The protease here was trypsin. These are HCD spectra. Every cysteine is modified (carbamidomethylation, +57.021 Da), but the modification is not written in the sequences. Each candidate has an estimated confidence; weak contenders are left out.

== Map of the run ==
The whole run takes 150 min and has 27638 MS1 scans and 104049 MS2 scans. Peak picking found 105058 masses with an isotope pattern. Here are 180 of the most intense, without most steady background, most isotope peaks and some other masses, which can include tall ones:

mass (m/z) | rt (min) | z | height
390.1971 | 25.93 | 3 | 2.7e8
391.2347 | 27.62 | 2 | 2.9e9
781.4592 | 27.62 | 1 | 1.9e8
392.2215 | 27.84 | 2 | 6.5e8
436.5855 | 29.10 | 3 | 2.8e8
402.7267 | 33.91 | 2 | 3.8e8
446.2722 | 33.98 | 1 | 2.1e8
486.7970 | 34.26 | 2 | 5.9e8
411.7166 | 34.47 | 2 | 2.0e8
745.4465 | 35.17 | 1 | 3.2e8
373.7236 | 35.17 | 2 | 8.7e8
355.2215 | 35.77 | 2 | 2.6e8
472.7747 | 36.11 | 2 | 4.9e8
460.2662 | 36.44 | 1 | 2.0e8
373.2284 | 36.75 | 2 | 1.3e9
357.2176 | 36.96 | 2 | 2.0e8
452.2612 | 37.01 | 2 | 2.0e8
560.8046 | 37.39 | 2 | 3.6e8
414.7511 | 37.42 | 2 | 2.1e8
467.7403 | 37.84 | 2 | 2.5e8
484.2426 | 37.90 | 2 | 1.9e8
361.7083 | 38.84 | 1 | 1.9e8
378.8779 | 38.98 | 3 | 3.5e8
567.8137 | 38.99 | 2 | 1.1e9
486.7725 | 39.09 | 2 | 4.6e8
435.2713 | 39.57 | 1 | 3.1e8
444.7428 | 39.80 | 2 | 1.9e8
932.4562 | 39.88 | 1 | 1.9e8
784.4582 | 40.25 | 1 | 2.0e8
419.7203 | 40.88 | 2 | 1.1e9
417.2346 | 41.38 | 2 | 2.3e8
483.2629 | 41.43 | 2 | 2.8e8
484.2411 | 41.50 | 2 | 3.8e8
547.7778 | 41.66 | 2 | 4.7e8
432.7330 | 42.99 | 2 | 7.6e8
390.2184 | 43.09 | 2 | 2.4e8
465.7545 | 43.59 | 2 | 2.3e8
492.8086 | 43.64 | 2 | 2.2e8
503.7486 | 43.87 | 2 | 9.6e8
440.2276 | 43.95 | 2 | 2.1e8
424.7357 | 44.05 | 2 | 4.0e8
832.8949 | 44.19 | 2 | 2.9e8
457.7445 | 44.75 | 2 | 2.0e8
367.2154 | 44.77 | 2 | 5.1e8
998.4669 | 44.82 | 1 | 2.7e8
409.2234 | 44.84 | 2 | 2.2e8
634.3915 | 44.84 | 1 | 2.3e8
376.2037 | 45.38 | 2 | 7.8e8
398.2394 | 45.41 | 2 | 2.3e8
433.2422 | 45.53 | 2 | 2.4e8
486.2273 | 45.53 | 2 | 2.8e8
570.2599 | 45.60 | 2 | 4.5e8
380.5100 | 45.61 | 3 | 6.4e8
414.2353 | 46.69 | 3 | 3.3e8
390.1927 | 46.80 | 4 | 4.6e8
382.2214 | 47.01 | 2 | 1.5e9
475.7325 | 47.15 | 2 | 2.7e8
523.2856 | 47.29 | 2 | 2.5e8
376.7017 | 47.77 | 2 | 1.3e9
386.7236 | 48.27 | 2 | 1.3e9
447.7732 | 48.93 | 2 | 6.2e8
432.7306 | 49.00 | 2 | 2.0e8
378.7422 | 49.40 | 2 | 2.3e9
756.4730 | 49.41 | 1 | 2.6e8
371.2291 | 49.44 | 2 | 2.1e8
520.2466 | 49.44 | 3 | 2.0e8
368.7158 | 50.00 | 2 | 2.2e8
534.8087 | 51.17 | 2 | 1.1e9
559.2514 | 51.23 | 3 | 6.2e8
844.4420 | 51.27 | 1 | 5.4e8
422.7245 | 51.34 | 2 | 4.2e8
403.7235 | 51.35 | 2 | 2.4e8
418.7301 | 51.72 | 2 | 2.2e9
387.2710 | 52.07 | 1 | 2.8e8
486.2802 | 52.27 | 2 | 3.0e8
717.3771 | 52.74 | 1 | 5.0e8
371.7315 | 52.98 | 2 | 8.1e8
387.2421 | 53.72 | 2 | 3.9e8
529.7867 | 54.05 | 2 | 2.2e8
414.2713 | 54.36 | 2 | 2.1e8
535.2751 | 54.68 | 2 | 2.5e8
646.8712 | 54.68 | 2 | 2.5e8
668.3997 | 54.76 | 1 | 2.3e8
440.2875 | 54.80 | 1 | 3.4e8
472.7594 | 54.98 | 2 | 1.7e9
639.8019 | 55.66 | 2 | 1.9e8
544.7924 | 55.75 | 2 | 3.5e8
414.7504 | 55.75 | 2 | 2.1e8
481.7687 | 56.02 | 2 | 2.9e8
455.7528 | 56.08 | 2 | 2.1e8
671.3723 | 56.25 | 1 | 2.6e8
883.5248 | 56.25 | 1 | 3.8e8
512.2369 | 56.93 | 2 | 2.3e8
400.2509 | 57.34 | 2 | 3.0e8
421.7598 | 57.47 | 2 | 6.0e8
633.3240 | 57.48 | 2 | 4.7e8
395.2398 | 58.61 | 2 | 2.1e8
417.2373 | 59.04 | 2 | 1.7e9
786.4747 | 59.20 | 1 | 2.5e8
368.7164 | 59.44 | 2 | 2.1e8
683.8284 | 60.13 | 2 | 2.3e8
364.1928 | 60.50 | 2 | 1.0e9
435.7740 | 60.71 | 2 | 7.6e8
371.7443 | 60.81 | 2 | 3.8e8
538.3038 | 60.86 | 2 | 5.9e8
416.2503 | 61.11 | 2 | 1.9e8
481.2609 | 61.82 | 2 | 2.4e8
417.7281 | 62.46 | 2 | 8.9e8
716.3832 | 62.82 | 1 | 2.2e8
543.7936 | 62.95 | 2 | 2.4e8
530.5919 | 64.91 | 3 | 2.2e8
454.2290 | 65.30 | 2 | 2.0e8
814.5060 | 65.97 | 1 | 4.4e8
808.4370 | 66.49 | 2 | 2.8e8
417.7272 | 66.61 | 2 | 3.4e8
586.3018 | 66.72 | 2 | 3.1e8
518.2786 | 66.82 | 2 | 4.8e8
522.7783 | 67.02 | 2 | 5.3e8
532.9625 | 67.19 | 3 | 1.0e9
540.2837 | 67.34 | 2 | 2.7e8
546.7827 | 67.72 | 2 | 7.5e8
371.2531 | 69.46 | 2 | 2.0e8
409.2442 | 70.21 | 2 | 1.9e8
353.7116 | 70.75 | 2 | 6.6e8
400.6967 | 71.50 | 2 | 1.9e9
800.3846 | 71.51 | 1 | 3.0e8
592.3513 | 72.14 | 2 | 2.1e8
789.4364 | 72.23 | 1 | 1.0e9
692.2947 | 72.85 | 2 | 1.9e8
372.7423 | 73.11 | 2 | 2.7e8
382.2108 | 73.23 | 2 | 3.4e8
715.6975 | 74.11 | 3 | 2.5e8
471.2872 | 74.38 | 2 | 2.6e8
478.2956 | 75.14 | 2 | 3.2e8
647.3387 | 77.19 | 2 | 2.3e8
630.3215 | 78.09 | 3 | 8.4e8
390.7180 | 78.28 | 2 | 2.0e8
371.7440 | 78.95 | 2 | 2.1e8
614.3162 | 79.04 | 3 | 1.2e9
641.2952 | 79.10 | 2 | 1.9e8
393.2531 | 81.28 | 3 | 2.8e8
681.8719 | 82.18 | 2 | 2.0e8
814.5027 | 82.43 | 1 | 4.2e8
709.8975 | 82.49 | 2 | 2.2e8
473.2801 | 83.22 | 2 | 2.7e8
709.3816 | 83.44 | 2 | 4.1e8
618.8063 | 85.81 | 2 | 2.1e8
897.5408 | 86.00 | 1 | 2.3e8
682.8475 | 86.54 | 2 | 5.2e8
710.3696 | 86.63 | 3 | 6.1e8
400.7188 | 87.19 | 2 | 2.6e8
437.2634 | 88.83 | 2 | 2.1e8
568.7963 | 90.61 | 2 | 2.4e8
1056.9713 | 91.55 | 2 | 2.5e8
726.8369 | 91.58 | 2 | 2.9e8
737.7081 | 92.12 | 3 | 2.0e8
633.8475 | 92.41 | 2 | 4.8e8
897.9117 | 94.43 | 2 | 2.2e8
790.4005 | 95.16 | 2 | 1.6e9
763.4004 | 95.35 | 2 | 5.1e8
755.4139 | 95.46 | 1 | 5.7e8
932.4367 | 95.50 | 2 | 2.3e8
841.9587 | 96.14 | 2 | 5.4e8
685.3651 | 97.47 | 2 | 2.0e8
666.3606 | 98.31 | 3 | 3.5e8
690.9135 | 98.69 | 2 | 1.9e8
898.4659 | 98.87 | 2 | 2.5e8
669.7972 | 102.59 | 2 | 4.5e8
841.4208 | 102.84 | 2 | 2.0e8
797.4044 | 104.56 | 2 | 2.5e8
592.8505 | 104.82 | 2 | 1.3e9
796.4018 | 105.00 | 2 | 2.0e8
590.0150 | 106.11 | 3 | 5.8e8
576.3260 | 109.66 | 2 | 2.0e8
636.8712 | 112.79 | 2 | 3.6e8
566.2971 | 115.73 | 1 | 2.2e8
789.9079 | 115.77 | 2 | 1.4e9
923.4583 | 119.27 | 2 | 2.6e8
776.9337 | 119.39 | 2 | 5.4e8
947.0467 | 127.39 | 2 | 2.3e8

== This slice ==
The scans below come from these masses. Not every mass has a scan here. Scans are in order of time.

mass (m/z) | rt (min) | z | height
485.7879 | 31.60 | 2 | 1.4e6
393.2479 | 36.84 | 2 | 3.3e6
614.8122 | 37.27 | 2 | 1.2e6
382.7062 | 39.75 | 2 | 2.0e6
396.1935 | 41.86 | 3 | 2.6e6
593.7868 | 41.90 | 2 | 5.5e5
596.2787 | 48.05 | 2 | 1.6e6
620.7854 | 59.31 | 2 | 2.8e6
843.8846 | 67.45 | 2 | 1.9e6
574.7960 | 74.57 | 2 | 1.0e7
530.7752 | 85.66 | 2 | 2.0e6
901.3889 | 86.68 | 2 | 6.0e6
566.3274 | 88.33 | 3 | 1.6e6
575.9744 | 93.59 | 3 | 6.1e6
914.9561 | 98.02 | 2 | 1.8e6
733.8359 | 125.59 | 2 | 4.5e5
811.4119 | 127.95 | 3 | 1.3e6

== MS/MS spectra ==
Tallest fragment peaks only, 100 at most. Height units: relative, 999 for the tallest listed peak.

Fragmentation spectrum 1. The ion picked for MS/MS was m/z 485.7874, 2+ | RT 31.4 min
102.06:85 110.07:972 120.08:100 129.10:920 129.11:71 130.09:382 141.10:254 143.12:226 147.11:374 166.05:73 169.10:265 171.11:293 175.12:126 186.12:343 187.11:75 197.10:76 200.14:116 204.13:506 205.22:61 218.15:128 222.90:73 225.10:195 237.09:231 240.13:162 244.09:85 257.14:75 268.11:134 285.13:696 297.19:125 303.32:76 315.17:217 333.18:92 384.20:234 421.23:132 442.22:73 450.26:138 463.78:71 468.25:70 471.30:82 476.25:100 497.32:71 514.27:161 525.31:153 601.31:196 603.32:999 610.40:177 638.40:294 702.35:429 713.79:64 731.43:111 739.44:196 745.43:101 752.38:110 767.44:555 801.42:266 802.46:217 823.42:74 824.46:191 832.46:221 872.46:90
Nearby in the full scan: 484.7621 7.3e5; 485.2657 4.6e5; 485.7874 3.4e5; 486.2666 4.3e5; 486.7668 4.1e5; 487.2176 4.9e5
Hits: {"TGRPLIEGK": "99%"}
Labelled peaks:
  102.06 immonium E
  129.10 y1-H2O
  129.11 immonium R
  130.09 y1-NH3
  147.11 y1
  186.12 y2-H2O
  187.11 y2-NH3
  204.13 y2
  333.18 y3
  497.32 a5
  525.31 b5
  610.40 a6
  638.40 b6
  739.44 a7
  767.44 b7
  824.46 b8

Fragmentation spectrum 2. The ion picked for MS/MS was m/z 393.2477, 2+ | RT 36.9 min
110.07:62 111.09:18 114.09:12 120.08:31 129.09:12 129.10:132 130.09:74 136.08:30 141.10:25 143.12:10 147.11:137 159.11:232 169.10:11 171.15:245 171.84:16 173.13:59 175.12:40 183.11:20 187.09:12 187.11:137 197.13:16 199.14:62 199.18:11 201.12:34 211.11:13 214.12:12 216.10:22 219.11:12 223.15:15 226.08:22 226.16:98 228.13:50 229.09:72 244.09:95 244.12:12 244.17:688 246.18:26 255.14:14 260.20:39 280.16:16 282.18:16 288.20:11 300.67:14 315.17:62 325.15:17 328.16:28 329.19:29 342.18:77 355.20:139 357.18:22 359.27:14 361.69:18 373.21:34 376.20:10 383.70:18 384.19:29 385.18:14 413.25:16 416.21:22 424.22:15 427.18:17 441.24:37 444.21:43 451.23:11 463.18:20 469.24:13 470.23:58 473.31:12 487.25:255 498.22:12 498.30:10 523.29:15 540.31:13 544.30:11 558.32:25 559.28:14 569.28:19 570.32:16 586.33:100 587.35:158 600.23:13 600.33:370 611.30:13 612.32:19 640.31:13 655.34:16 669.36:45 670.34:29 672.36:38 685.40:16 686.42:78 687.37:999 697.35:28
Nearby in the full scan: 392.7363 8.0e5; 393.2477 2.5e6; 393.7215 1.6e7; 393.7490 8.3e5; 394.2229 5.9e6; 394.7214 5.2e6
Hits: {"VVNNIVK": "90%"}
Labelled peaks:
  129.10 y1-H2O
  130.09 y1-NH3
  147.11 y1
  171.15 a2
  199.14 b2
  246.18 y2
  359.27 y3
  473.31 y4
  523.29 b5-NH3
  540.31 b5
  570.32 y5-NH3
  587.35 y5
  686.42 y6

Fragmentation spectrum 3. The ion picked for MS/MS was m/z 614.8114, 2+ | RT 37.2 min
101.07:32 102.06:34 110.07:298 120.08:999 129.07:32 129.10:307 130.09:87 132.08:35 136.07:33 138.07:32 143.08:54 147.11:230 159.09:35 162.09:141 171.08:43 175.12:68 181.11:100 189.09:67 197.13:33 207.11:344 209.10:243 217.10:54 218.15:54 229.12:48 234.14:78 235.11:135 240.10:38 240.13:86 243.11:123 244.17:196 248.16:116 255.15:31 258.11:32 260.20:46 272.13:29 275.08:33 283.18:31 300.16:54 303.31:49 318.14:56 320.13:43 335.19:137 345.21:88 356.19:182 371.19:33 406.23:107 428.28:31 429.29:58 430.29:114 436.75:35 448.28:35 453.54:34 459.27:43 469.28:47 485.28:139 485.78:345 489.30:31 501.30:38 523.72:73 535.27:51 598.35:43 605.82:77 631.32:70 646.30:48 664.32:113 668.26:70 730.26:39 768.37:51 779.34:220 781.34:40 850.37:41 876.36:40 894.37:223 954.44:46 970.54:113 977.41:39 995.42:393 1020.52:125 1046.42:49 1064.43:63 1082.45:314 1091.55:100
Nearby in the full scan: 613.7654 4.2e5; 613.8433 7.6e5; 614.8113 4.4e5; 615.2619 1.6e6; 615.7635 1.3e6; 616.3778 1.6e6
Hits: {"HAESNEISLTK": "99%"}
Labelled peaks:
  102.06 immonium E
  110.07 immonium H
  129.10 y1-H2O
  130.09 y1-NH3
  147.11 y1
  181.11 a2
  209.10 b2
  248.16 y2
  320.13 b3-H2O
  448.28 y4
  668.26 b6
  781.34 b7
  850.37 b8-H2O
  1020.52 y9
  1091.55 y10
Likely also present: FSTDDEEATSK (2+, m/z 615.26): y2 234.14, b2 235.11, y3 335.19, y4 406.23, y5 535.27, y6 664.32, y7 779.34, y8 894.37, y9 995.42, y10 1082.45

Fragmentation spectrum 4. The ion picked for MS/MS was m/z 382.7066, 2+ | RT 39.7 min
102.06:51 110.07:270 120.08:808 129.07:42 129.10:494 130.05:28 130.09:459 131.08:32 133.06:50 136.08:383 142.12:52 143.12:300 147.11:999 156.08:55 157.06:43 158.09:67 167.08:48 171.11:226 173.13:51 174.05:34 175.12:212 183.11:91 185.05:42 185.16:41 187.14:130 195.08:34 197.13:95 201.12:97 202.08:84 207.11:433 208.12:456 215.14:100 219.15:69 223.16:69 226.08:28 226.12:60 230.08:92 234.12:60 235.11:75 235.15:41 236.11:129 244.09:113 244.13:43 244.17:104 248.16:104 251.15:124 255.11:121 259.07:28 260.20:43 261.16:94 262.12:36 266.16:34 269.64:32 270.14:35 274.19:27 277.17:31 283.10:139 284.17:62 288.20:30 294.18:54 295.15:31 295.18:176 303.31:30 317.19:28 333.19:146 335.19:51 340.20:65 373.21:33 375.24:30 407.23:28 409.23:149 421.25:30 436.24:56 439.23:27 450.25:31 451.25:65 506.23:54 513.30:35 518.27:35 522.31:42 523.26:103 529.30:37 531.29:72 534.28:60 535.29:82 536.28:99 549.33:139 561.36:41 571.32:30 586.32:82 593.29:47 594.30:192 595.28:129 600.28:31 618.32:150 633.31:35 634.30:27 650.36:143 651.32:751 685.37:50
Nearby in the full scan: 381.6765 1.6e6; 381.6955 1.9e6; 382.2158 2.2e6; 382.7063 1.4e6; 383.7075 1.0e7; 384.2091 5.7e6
Hits: {"IGAW[Trp->Kynurenin]ASR": "90%"}
Labelled peaks:
  143.12 a2
  158.09 y1-NH3
  171.11 b2
  175.12 y1
  333.19 y3
  506.23 y4-NH3
  523.26 y4
  594.30 y5
  633.31 y6-H2O
  651.32 y6

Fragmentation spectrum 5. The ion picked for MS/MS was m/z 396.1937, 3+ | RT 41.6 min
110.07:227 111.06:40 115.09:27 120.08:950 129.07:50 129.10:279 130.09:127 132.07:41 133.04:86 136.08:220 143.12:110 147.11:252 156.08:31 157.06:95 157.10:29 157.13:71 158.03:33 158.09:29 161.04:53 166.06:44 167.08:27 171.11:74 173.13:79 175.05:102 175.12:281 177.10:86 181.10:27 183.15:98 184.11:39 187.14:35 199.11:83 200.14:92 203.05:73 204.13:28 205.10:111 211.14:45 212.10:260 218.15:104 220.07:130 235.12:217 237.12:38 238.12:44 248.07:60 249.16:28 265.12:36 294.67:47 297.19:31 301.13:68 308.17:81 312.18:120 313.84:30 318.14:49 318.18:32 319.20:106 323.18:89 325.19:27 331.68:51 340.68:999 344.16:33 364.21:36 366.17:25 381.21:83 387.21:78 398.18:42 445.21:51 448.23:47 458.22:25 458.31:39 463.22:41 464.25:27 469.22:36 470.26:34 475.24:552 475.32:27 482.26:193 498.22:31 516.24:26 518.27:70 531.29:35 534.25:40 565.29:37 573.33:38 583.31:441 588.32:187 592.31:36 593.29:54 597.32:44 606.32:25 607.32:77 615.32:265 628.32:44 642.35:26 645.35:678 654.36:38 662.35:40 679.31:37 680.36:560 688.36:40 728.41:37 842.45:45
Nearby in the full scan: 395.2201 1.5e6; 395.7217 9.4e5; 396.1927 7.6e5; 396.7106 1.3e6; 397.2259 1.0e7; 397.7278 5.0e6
Hits: {"CSPNIPHYAK": "99%"}
Labelled peaks:
  110.07 immonium H
  129.10 y1-H2O
  130.09 y1-NH3
  133.04 a1
  136.08 immonium Y
  147.11 y1
  200.14 y2-H2O
  218.15 y2
  220.07 a2
  248.07 b2
  308.17 y5 2+
  313.84 y8 3+
  381.21 y3
  470.26 y8 2+
  518.27 y4
  615.32 y5
  728.41 y6
  842.45 y7

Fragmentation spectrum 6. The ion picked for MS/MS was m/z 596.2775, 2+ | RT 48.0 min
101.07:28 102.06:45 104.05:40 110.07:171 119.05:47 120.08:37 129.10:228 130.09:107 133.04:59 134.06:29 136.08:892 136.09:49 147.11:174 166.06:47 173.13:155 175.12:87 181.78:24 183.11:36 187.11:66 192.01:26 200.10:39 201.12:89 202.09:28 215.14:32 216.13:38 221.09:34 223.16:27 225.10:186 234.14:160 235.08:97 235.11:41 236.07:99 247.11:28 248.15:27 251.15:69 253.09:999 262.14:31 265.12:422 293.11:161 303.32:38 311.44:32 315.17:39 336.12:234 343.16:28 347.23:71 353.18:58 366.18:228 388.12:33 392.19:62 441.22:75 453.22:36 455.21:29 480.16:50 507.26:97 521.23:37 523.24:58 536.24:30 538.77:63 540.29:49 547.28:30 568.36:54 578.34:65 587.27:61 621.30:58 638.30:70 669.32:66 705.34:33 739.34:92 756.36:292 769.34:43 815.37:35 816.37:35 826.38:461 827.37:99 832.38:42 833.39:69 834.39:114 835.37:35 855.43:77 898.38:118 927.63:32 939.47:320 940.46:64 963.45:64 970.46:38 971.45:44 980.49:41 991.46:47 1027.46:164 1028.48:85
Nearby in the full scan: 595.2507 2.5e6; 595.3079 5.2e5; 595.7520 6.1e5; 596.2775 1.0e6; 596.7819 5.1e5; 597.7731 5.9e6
Hits: {"DHISTMCLSK": "99%"}
Labelled peaks:
  104.05 immonium M
  110.07 immonium H
  129.10 y1-H2O
  130.09 y1-NH3
  133.04 immonium C(cam)
  147.11 y1
  216.13 y2-H2O
  225.10 a2
  234.14 y2
  235.08 b2-H2O
  253.09 b2
  343.16 b6 2+
  347.23 y3
  366.18 b3
  453.22 b4
  480.16 internal-STMC
  507.26 y4
  536.24 b5-H2O
  538.77 y9 2+
  587.27 precursor-H2O 2+
  638.30 y5
  739.34 y6
  826.38 y7
  939.47 y8

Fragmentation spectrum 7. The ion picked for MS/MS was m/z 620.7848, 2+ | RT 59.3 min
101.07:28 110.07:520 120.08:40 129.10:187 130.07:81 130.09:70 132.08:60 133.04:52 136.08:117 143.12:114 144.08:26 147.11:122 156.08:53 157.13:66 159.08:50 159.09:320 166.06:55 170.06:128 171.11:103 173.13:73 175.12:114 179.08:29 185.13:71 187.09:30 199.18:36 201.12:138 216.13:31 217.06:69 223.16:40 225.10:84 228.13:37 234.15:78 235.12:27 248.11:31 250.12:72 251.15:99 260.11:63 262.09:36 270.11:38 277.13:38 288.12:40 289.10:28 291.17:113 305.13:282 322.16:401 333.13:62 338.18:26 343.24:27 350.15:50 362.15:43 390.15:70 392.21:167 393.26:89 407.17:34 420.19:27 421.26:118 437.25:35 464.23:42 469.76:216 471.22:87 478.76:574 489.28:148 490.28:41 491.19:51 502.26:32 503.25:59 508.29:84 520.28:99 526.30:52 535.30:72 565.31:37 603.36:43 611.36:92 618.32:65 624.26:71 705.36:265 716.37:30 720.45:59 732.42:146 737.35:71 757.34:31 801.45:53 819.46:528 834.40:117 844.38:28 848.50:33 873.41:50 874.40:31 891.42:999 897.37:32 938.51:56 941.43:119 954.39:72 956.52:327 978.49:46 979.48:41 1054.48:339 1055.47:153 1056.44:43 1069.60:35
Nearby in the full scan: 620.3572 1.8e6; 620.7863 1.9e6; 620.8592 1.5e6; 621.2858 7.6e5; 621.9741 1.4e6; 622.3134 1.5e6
Hits: {"WYGESESNIR": "99%"}
Labelled peaks:
  136.08 immonium Y
  159.09 immonium W
  175.12 y1
  322.16 a2
  350.15 b2
  407.17 b3
  489.28 y4
  618.32 y5
  705.36 y6
  834.40 y7
  873.41 y8-H2O
  874.40 y8-NH3
  891.42 y8
  1054.48 y9

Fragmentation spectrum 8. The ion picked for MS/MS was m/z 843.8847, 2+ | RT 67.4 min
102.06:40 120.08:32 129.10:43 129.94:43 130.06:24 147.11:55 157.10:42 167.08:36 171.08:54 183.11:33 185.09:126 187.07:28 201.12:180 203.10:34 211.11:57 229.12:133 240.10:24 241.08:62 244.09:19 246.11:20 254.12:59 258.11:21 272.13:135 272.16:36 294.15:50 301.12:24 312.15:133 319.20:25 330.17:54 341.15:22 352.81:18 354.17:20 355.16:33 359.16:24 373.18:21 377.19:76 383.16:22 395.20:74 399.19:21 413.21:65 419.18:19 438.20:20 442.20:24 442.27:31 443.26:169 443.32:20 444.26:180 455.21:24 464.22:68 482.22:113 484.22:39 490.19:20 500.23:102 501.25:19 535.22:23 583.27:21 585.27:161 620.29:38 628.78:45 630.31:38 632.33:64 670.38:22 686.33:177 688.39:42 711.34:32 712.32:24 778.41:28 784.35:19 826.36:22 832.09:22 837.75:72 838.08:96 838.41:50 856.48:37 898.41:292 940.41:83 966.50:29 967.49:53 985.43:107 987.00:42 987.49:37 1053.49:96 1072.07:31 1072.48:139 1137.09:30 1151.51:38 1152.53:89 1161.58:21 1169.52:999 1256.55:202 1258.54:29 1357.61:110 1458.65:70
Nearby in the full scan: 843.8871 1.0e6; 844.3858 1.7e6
Hits: {"EVTTSPSSPDSFNYR": "99%"}
Labelled peaks:
  102.06 a1
  120.08 immonium F
  157.10 internal-SP-CO
  167.08 internal-SP-H2O
  185.09 internal-SP
  201.12 a2
  203.10 internal-TT
  211.11 b2-H2O
  229.12 b2
  254.12 internal-SPS-H2O
  272.13 internal-SPS
  312.15 b3-H2O
  330.17 b3
  359.16 internal-SPSS
  413.21 b4-H2O
  484.22 y8-H2O 2+
  500.23 b5-H2O
  585.27 y10 2+
  628.78 y11 2+
  686.33 y5
  898.41 y7
  985.43 y8
  1072.48 y9
  1151.51 y10-H2O
  1169.52 y10
  1256.55 y11
  1357.61 y12
  1458.65 y13

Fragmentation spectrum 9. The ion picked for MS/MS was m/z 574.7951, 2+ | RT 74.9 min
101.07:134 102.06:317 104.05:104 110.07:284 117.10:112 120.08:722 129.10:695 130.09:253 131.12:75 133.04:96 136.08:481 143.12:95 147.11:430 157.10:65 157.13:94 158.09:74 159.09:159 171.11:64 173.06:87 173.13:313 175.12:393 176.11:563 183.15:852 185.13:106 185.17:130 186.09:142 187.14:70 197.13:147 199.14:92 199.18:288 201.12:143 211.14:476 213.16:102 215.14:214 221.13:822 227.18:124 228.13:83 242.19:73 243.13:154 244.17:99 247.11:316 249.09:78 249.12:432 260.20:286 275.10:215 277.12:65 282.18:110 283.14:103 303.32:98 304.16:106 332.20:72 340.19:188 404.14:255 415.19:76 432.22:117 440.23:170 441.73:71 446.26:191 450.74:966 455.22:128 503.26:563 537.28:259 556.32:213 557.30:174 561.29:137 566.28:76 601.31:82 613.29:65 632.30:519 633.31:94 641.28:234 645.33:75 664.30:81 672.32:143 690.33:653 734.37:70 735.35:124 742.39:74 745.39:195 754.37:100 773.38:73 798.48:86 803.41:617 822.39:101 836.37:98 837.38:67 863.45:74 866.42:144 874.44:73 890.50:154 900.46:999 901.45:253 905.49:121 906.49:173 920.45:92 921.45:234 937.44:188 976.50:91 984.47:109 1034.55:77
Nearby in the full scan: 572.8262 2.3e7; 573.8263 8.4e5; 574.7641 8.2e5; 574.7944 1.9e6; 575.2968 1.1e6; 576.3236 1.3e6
Hits: {"FTPLEDGELK": "99%"}
Labelled peaks:
  102.06 immonium E
  120.08 immonium F
  129.10 y1-H2O
  130.09 y1-NH3
  147.11 y1
  221.13 a2
  242.19 y2-H2O
  249.12 b2
  260.20 y2
  340.19 internal-PLE
  441.73 y8-H2O 2+
  446.26 y4
  450.74 y8 2+
  455.22 internal-PLED
  561.29 y5
  566.28 precursor-NH3 2+
  641.28 internal-PLEDGE
  672.32 y6-H2O
  690.33 y6
  803.41 y7
  900.46 y8
  984.47 b9-H2O

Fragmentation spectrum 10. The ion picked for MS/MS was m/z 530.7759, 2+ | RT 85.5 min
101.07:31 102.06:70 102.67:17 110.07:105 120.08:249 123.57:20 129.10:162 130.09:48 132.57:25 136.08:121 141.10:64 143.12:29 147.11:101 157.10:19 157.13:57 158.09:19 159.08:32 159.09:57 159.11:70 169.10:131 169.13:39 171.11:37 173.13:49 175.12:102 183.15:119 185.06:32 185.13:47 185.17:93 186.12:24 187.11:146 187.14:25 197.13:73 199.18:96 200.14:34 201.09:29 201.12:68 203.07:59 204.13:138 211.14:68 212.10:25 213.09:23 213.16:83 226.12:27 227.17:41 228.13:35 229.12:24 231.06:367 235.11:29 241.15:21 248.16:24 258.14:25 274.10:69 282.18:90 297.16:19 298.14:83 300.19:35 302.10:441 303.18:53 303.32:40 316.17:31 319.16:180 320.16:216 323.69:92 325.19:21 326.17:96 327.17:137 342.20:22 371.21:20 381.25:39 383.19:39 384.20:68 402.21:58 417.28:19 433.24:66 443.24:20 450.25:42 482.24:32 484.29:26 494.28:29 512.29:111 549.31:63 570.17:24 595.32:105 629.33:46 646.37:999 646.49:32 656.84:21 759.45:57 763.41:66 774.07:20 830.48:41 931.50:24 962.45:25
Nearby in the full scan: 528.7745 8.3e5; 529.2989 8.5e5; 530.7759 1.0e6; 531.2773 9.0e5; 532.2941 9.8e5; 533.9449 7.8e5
Hits: {"DDALPVFQR": "99%"}
Labelled peaks:
  101.07 immonium Q
  120.08 immonium F
  158.09 y1-NH3
  175.12 y1
  203.07 a2
  231.06 b2
  274.10 a3
  282.18 internal-ALP
  302.10 b3
  303.18 y2
  323.69 y5 2+
  381.25 internal-ALPV
  450.25 y3
  549.31 y4
  629.33 y5-NH3
  646.37 y5
  759.45 y6
  830.48 y7

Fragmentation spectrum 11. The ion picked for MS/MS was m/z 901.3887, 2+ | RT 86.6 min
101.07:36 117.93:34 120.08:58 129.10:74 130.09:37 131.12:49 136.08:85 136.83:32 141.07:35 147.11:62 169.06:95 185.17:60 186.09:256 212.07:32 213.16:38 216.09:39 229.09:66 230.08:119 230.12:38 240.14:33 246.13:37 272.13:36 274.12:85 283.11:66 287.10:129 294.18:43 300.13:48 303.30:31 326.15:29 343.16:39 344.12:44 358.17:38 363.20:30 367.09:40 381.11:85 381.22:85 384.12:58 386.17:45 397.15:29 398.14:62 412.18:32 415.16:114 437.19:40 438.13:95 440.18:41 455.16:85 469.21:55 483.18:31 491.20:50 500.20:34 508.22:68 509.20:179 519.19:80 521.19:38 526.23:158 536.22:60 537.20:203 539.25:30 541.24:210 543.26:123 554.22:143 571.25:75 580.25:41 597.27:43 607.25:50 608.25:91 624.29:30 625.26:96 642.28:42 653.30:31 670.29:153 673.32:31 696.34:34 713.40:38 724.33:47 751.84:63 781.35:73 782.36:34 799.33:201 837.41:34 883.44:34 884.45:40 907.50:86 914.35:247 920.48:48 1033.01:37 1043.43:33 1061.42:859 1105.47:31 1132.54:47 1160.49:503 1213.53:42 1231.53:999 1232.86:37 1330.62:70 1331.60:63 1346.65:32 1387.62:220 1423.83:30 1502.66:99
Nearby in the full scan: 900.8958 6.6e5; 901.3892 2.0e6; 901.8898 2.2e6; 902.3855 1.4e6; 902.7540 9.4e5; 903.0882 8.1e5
Hits: {"ANNDGVAVFDEECSFK": "98%"}
Labelled peaks:
  120.08 immonium F
  129.10 y1-H2O
  130.09 y1-NH3
  147.11 y1
  169.06 b2-NH3
  186.09 b2
  229.09 internal-NN
  230.08 internal-ND
  283.11 b3-NH3
  287.10 internal-NDG
  294.18 y2
  300.13 b3
  343.16 internal-DGVA
  344.12 internal-NND
  363.20 y3-H2O
  381.22 y3
  386.17 internal-NDGV
  397.15 b4-H2O
  398.14 b4-NH3
  415.16 b4
  455.16 b5-NH3
  521.19 internal-FDEE
  541.24 y4
  543.26 a6
  554.22 b6-NH3
  571.25 b6
  624.29 b7-H2O
  625.26 b7-NH3
  642.28 b7
  670.29 y5
  724.33 b8-NH3
  799.33 y6
  914.35 y7
  1043.43 y8-H2O
  1061.42 y8
  1160.49 y9
  1213.53 y10-H2O
  1231.53 y10
  1330.62 y11
  1387.62 y12
  1502.66 y13

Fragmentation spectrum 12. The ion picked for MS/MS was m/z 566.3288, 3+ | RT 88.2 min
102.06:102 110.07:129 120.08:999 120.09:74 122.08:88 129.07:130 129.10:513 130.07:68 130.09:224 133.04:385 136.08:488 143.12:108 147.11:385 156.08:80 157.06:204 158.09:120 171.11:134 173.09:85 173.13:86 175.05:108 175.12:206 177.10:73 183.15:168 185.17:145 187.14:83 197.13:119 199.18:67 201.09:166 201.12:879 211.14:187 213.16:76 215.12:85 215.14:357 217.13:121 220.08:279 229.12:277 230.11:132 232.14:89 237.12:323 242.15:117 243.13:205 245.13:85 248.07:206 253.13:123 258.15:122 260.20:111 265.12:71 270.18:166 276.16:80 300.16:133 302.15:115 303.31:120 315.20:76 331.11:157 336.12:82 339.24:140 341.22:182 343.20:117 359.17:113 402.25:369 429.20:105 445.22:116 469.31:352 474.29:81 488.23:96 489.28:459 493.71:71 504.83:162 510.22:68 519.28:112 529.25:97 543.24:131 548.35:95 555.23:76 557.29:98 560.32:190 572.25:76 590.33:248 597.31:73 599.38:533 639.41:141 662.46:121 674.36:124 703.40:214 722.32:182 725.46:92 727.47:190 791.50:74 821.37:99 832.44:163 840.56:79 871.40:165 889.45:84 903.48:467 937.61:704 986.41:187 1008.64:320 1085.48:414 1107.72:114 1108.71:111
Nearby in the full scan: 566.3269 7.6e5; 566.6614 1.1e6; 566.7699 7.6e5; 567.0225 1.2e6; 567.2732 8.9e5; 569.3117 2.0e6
Hits: {"CSTAGLVAPLKPLIEK": "99%"}
Labelled peaks:
  102.06 immonium E
  129.10 y1-H2O
  130.07 y2-NH3 2+
  130.09 y1-NH3
  133.04 a1
  147.11 y1
  220.08 a2
  230.11 internal-TAG
  242.15 internal-AGL
  248.07 b2
  258.15 y2-H2O
  270.18 internal-GLV
  276.16 y2
  331.11 b3-H2O
  339.24 internal-PLK
  341.22 internal-AGLV
  343.20 internal-TAGL
  469.31 y8 2+
  504.83 y9 2+
  560.32 precursor-H2O 3+
  572.25 b6-H2O
  599.38 y5
  639.41 y12 2+
  662.46 internal-PLKPLI
  725.46 y14 2+
  727.47 y6
  840.56 y7
  937.61 y8
  1008.64 y9
  1107.72 y10

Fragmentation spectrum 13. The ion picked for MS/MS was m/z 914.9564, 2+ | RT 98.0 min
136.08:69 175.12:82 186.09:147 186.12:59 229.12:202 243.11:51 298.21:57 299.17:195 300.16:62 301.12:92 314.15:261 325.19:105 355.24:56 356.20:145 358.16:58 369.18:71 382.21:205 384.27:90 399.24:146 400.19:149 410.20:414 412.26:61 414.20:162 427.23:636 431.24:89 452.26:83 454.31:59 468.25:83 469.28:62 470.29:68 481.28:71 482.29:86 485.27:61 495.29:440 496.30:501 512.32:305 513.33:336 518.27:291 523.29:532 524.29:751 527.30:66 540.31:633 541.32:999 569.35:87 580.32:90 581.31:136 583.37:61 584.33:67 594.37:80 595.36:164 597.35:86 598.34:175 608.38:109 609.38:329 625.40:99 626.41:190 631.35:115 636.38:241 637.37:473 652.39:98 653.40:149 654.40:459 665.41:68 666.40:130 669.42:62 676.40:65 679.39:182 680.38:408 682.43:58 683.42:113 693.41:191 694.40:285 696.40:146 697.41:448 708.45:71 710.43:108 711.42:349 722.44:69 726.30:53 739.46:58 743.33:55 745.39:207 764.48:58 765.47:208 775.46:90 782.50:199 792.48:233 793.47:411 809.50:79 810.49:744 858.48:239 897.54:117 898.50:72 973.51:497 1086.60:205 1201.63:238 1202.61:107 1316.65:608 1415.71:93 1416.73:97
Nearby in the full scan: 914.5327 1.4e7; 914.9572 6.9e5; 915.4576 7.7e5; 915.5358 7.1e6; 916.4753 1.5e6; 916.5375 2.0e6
Hits: {"IDANVDDIDLNISGAQR": "99%"}
Labelled peaks:
  175.12 y1
  229.12 b2
  300.16 b3
  414.20 b4
  431.24 y4
  518.27 y5
  631.35 y6
  726.30 b7-NH3
  743.33 b7
  745.39 y7
  858.48 y8
  973.51 y9
  1086.60 y10
  1201.63 y11
  1316.65 y12
  1415.71 y13
  1416.73 y13 iso1

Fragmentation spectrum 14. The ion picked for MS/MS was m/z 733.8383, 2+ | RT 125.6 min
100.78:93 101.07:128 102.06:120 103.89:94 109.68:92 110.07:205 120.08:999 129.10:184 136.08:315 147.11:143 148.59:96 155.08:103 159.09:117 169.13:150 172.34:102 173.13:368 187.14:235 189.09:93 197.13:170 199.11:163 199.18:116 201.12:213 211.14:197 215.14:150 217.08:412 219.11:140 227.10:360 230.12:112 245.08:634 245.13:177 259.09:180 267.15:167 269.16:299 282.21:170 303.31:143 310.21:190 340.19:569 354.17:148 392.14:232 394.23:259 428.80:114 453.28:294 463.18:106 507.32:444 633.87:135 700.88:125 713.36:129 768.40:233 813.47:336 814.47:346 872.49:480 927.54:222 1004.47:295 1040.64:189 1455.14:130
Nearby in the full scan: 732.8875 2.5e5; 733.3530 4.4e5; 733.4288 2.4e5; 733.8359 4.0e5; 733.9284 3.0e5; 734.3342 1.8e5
Hits: {"DEFAYQEMIAHL": "99%"}
Labelled peaks:
  101.07 immonium Q
  102.06 immonium E
  110.07 immonium H
  120.08 immonium F
  136.08 immonium Y
  217.08 a2
  245.08 b2
  269.16 y2
  392.14 b3
  453.28 y4
  463.18 b4
  713.36 y6
  1004.47 y8

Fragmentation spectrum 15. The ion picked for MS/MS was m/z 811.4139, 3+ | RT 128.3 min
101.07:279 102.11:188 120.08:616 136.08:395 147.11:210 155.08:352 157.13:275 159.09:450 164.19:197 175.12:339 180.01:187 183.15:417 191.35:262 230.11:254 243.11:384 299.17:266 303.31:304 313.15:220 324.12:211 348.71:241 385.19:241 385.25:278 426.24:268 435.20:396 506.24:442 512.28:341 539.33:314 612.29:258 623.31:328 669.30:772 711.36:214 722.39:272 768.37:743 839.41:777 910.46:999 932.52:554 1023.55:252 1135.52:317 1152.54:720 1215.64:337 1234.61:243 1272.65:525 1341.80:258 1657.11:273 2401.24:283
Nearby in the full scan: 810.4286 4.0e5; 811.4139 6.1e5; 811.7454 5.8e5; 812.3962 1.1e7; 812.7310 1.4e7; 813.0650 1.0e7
Hits: {"GTPGLSGAELANLVNQAAVYACQK": "90%"}
Labelled peaks:
  101.07 immonium Q
  136.08 immonium Y
  147.11 y1
  155.08 internal-PG
  243.11 internal-NQ
  299.17 internal-LAN
  313.15 b4
  426.24 b5
  435.20 y3
  506.24 y4
  623.31 b8-H2O
  669.30 y5
  768.37 y6
  839.41 y7
  910.46 y8
  1135.52 y10-NH3
  1152.54 y10
  1234.61 y11-NH3

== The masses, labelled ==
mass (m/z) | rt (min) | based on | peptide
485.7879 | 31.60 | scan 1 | TGRPLIEGK
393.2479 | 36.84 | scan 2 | VVNNIVK
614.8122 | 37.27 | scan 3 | HAESNEISLTK
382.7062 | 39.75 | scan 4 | IGAW[Trp->Kynurenin]ASR
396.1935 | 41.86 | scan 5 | CSPNIPHYAK
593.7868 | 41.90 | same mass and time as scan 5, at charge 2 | CSPNIPHYAK
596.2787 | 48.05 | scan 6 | DHISTMCLSK
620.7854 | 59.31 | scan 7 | WYGESESNIR
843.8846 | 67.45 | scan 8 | EVTTSPSSPDSFNYR
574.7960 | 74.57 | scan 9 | FTPLEDGELK
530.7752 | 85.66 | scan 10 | DDALPVFQR
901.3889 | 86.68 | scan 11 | ANNDGVAVFDEECSFK
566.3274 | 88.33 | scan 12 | CSTAGLVAPLKPLIEK
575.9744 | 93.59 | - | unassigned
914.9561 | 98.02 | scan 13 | IDANVDDIDLNISGAQR
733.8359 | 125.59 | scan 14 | DEFAYQEMIAHL
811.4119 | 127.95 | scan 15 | GTPGLSGAELANLVNQAAVYACQK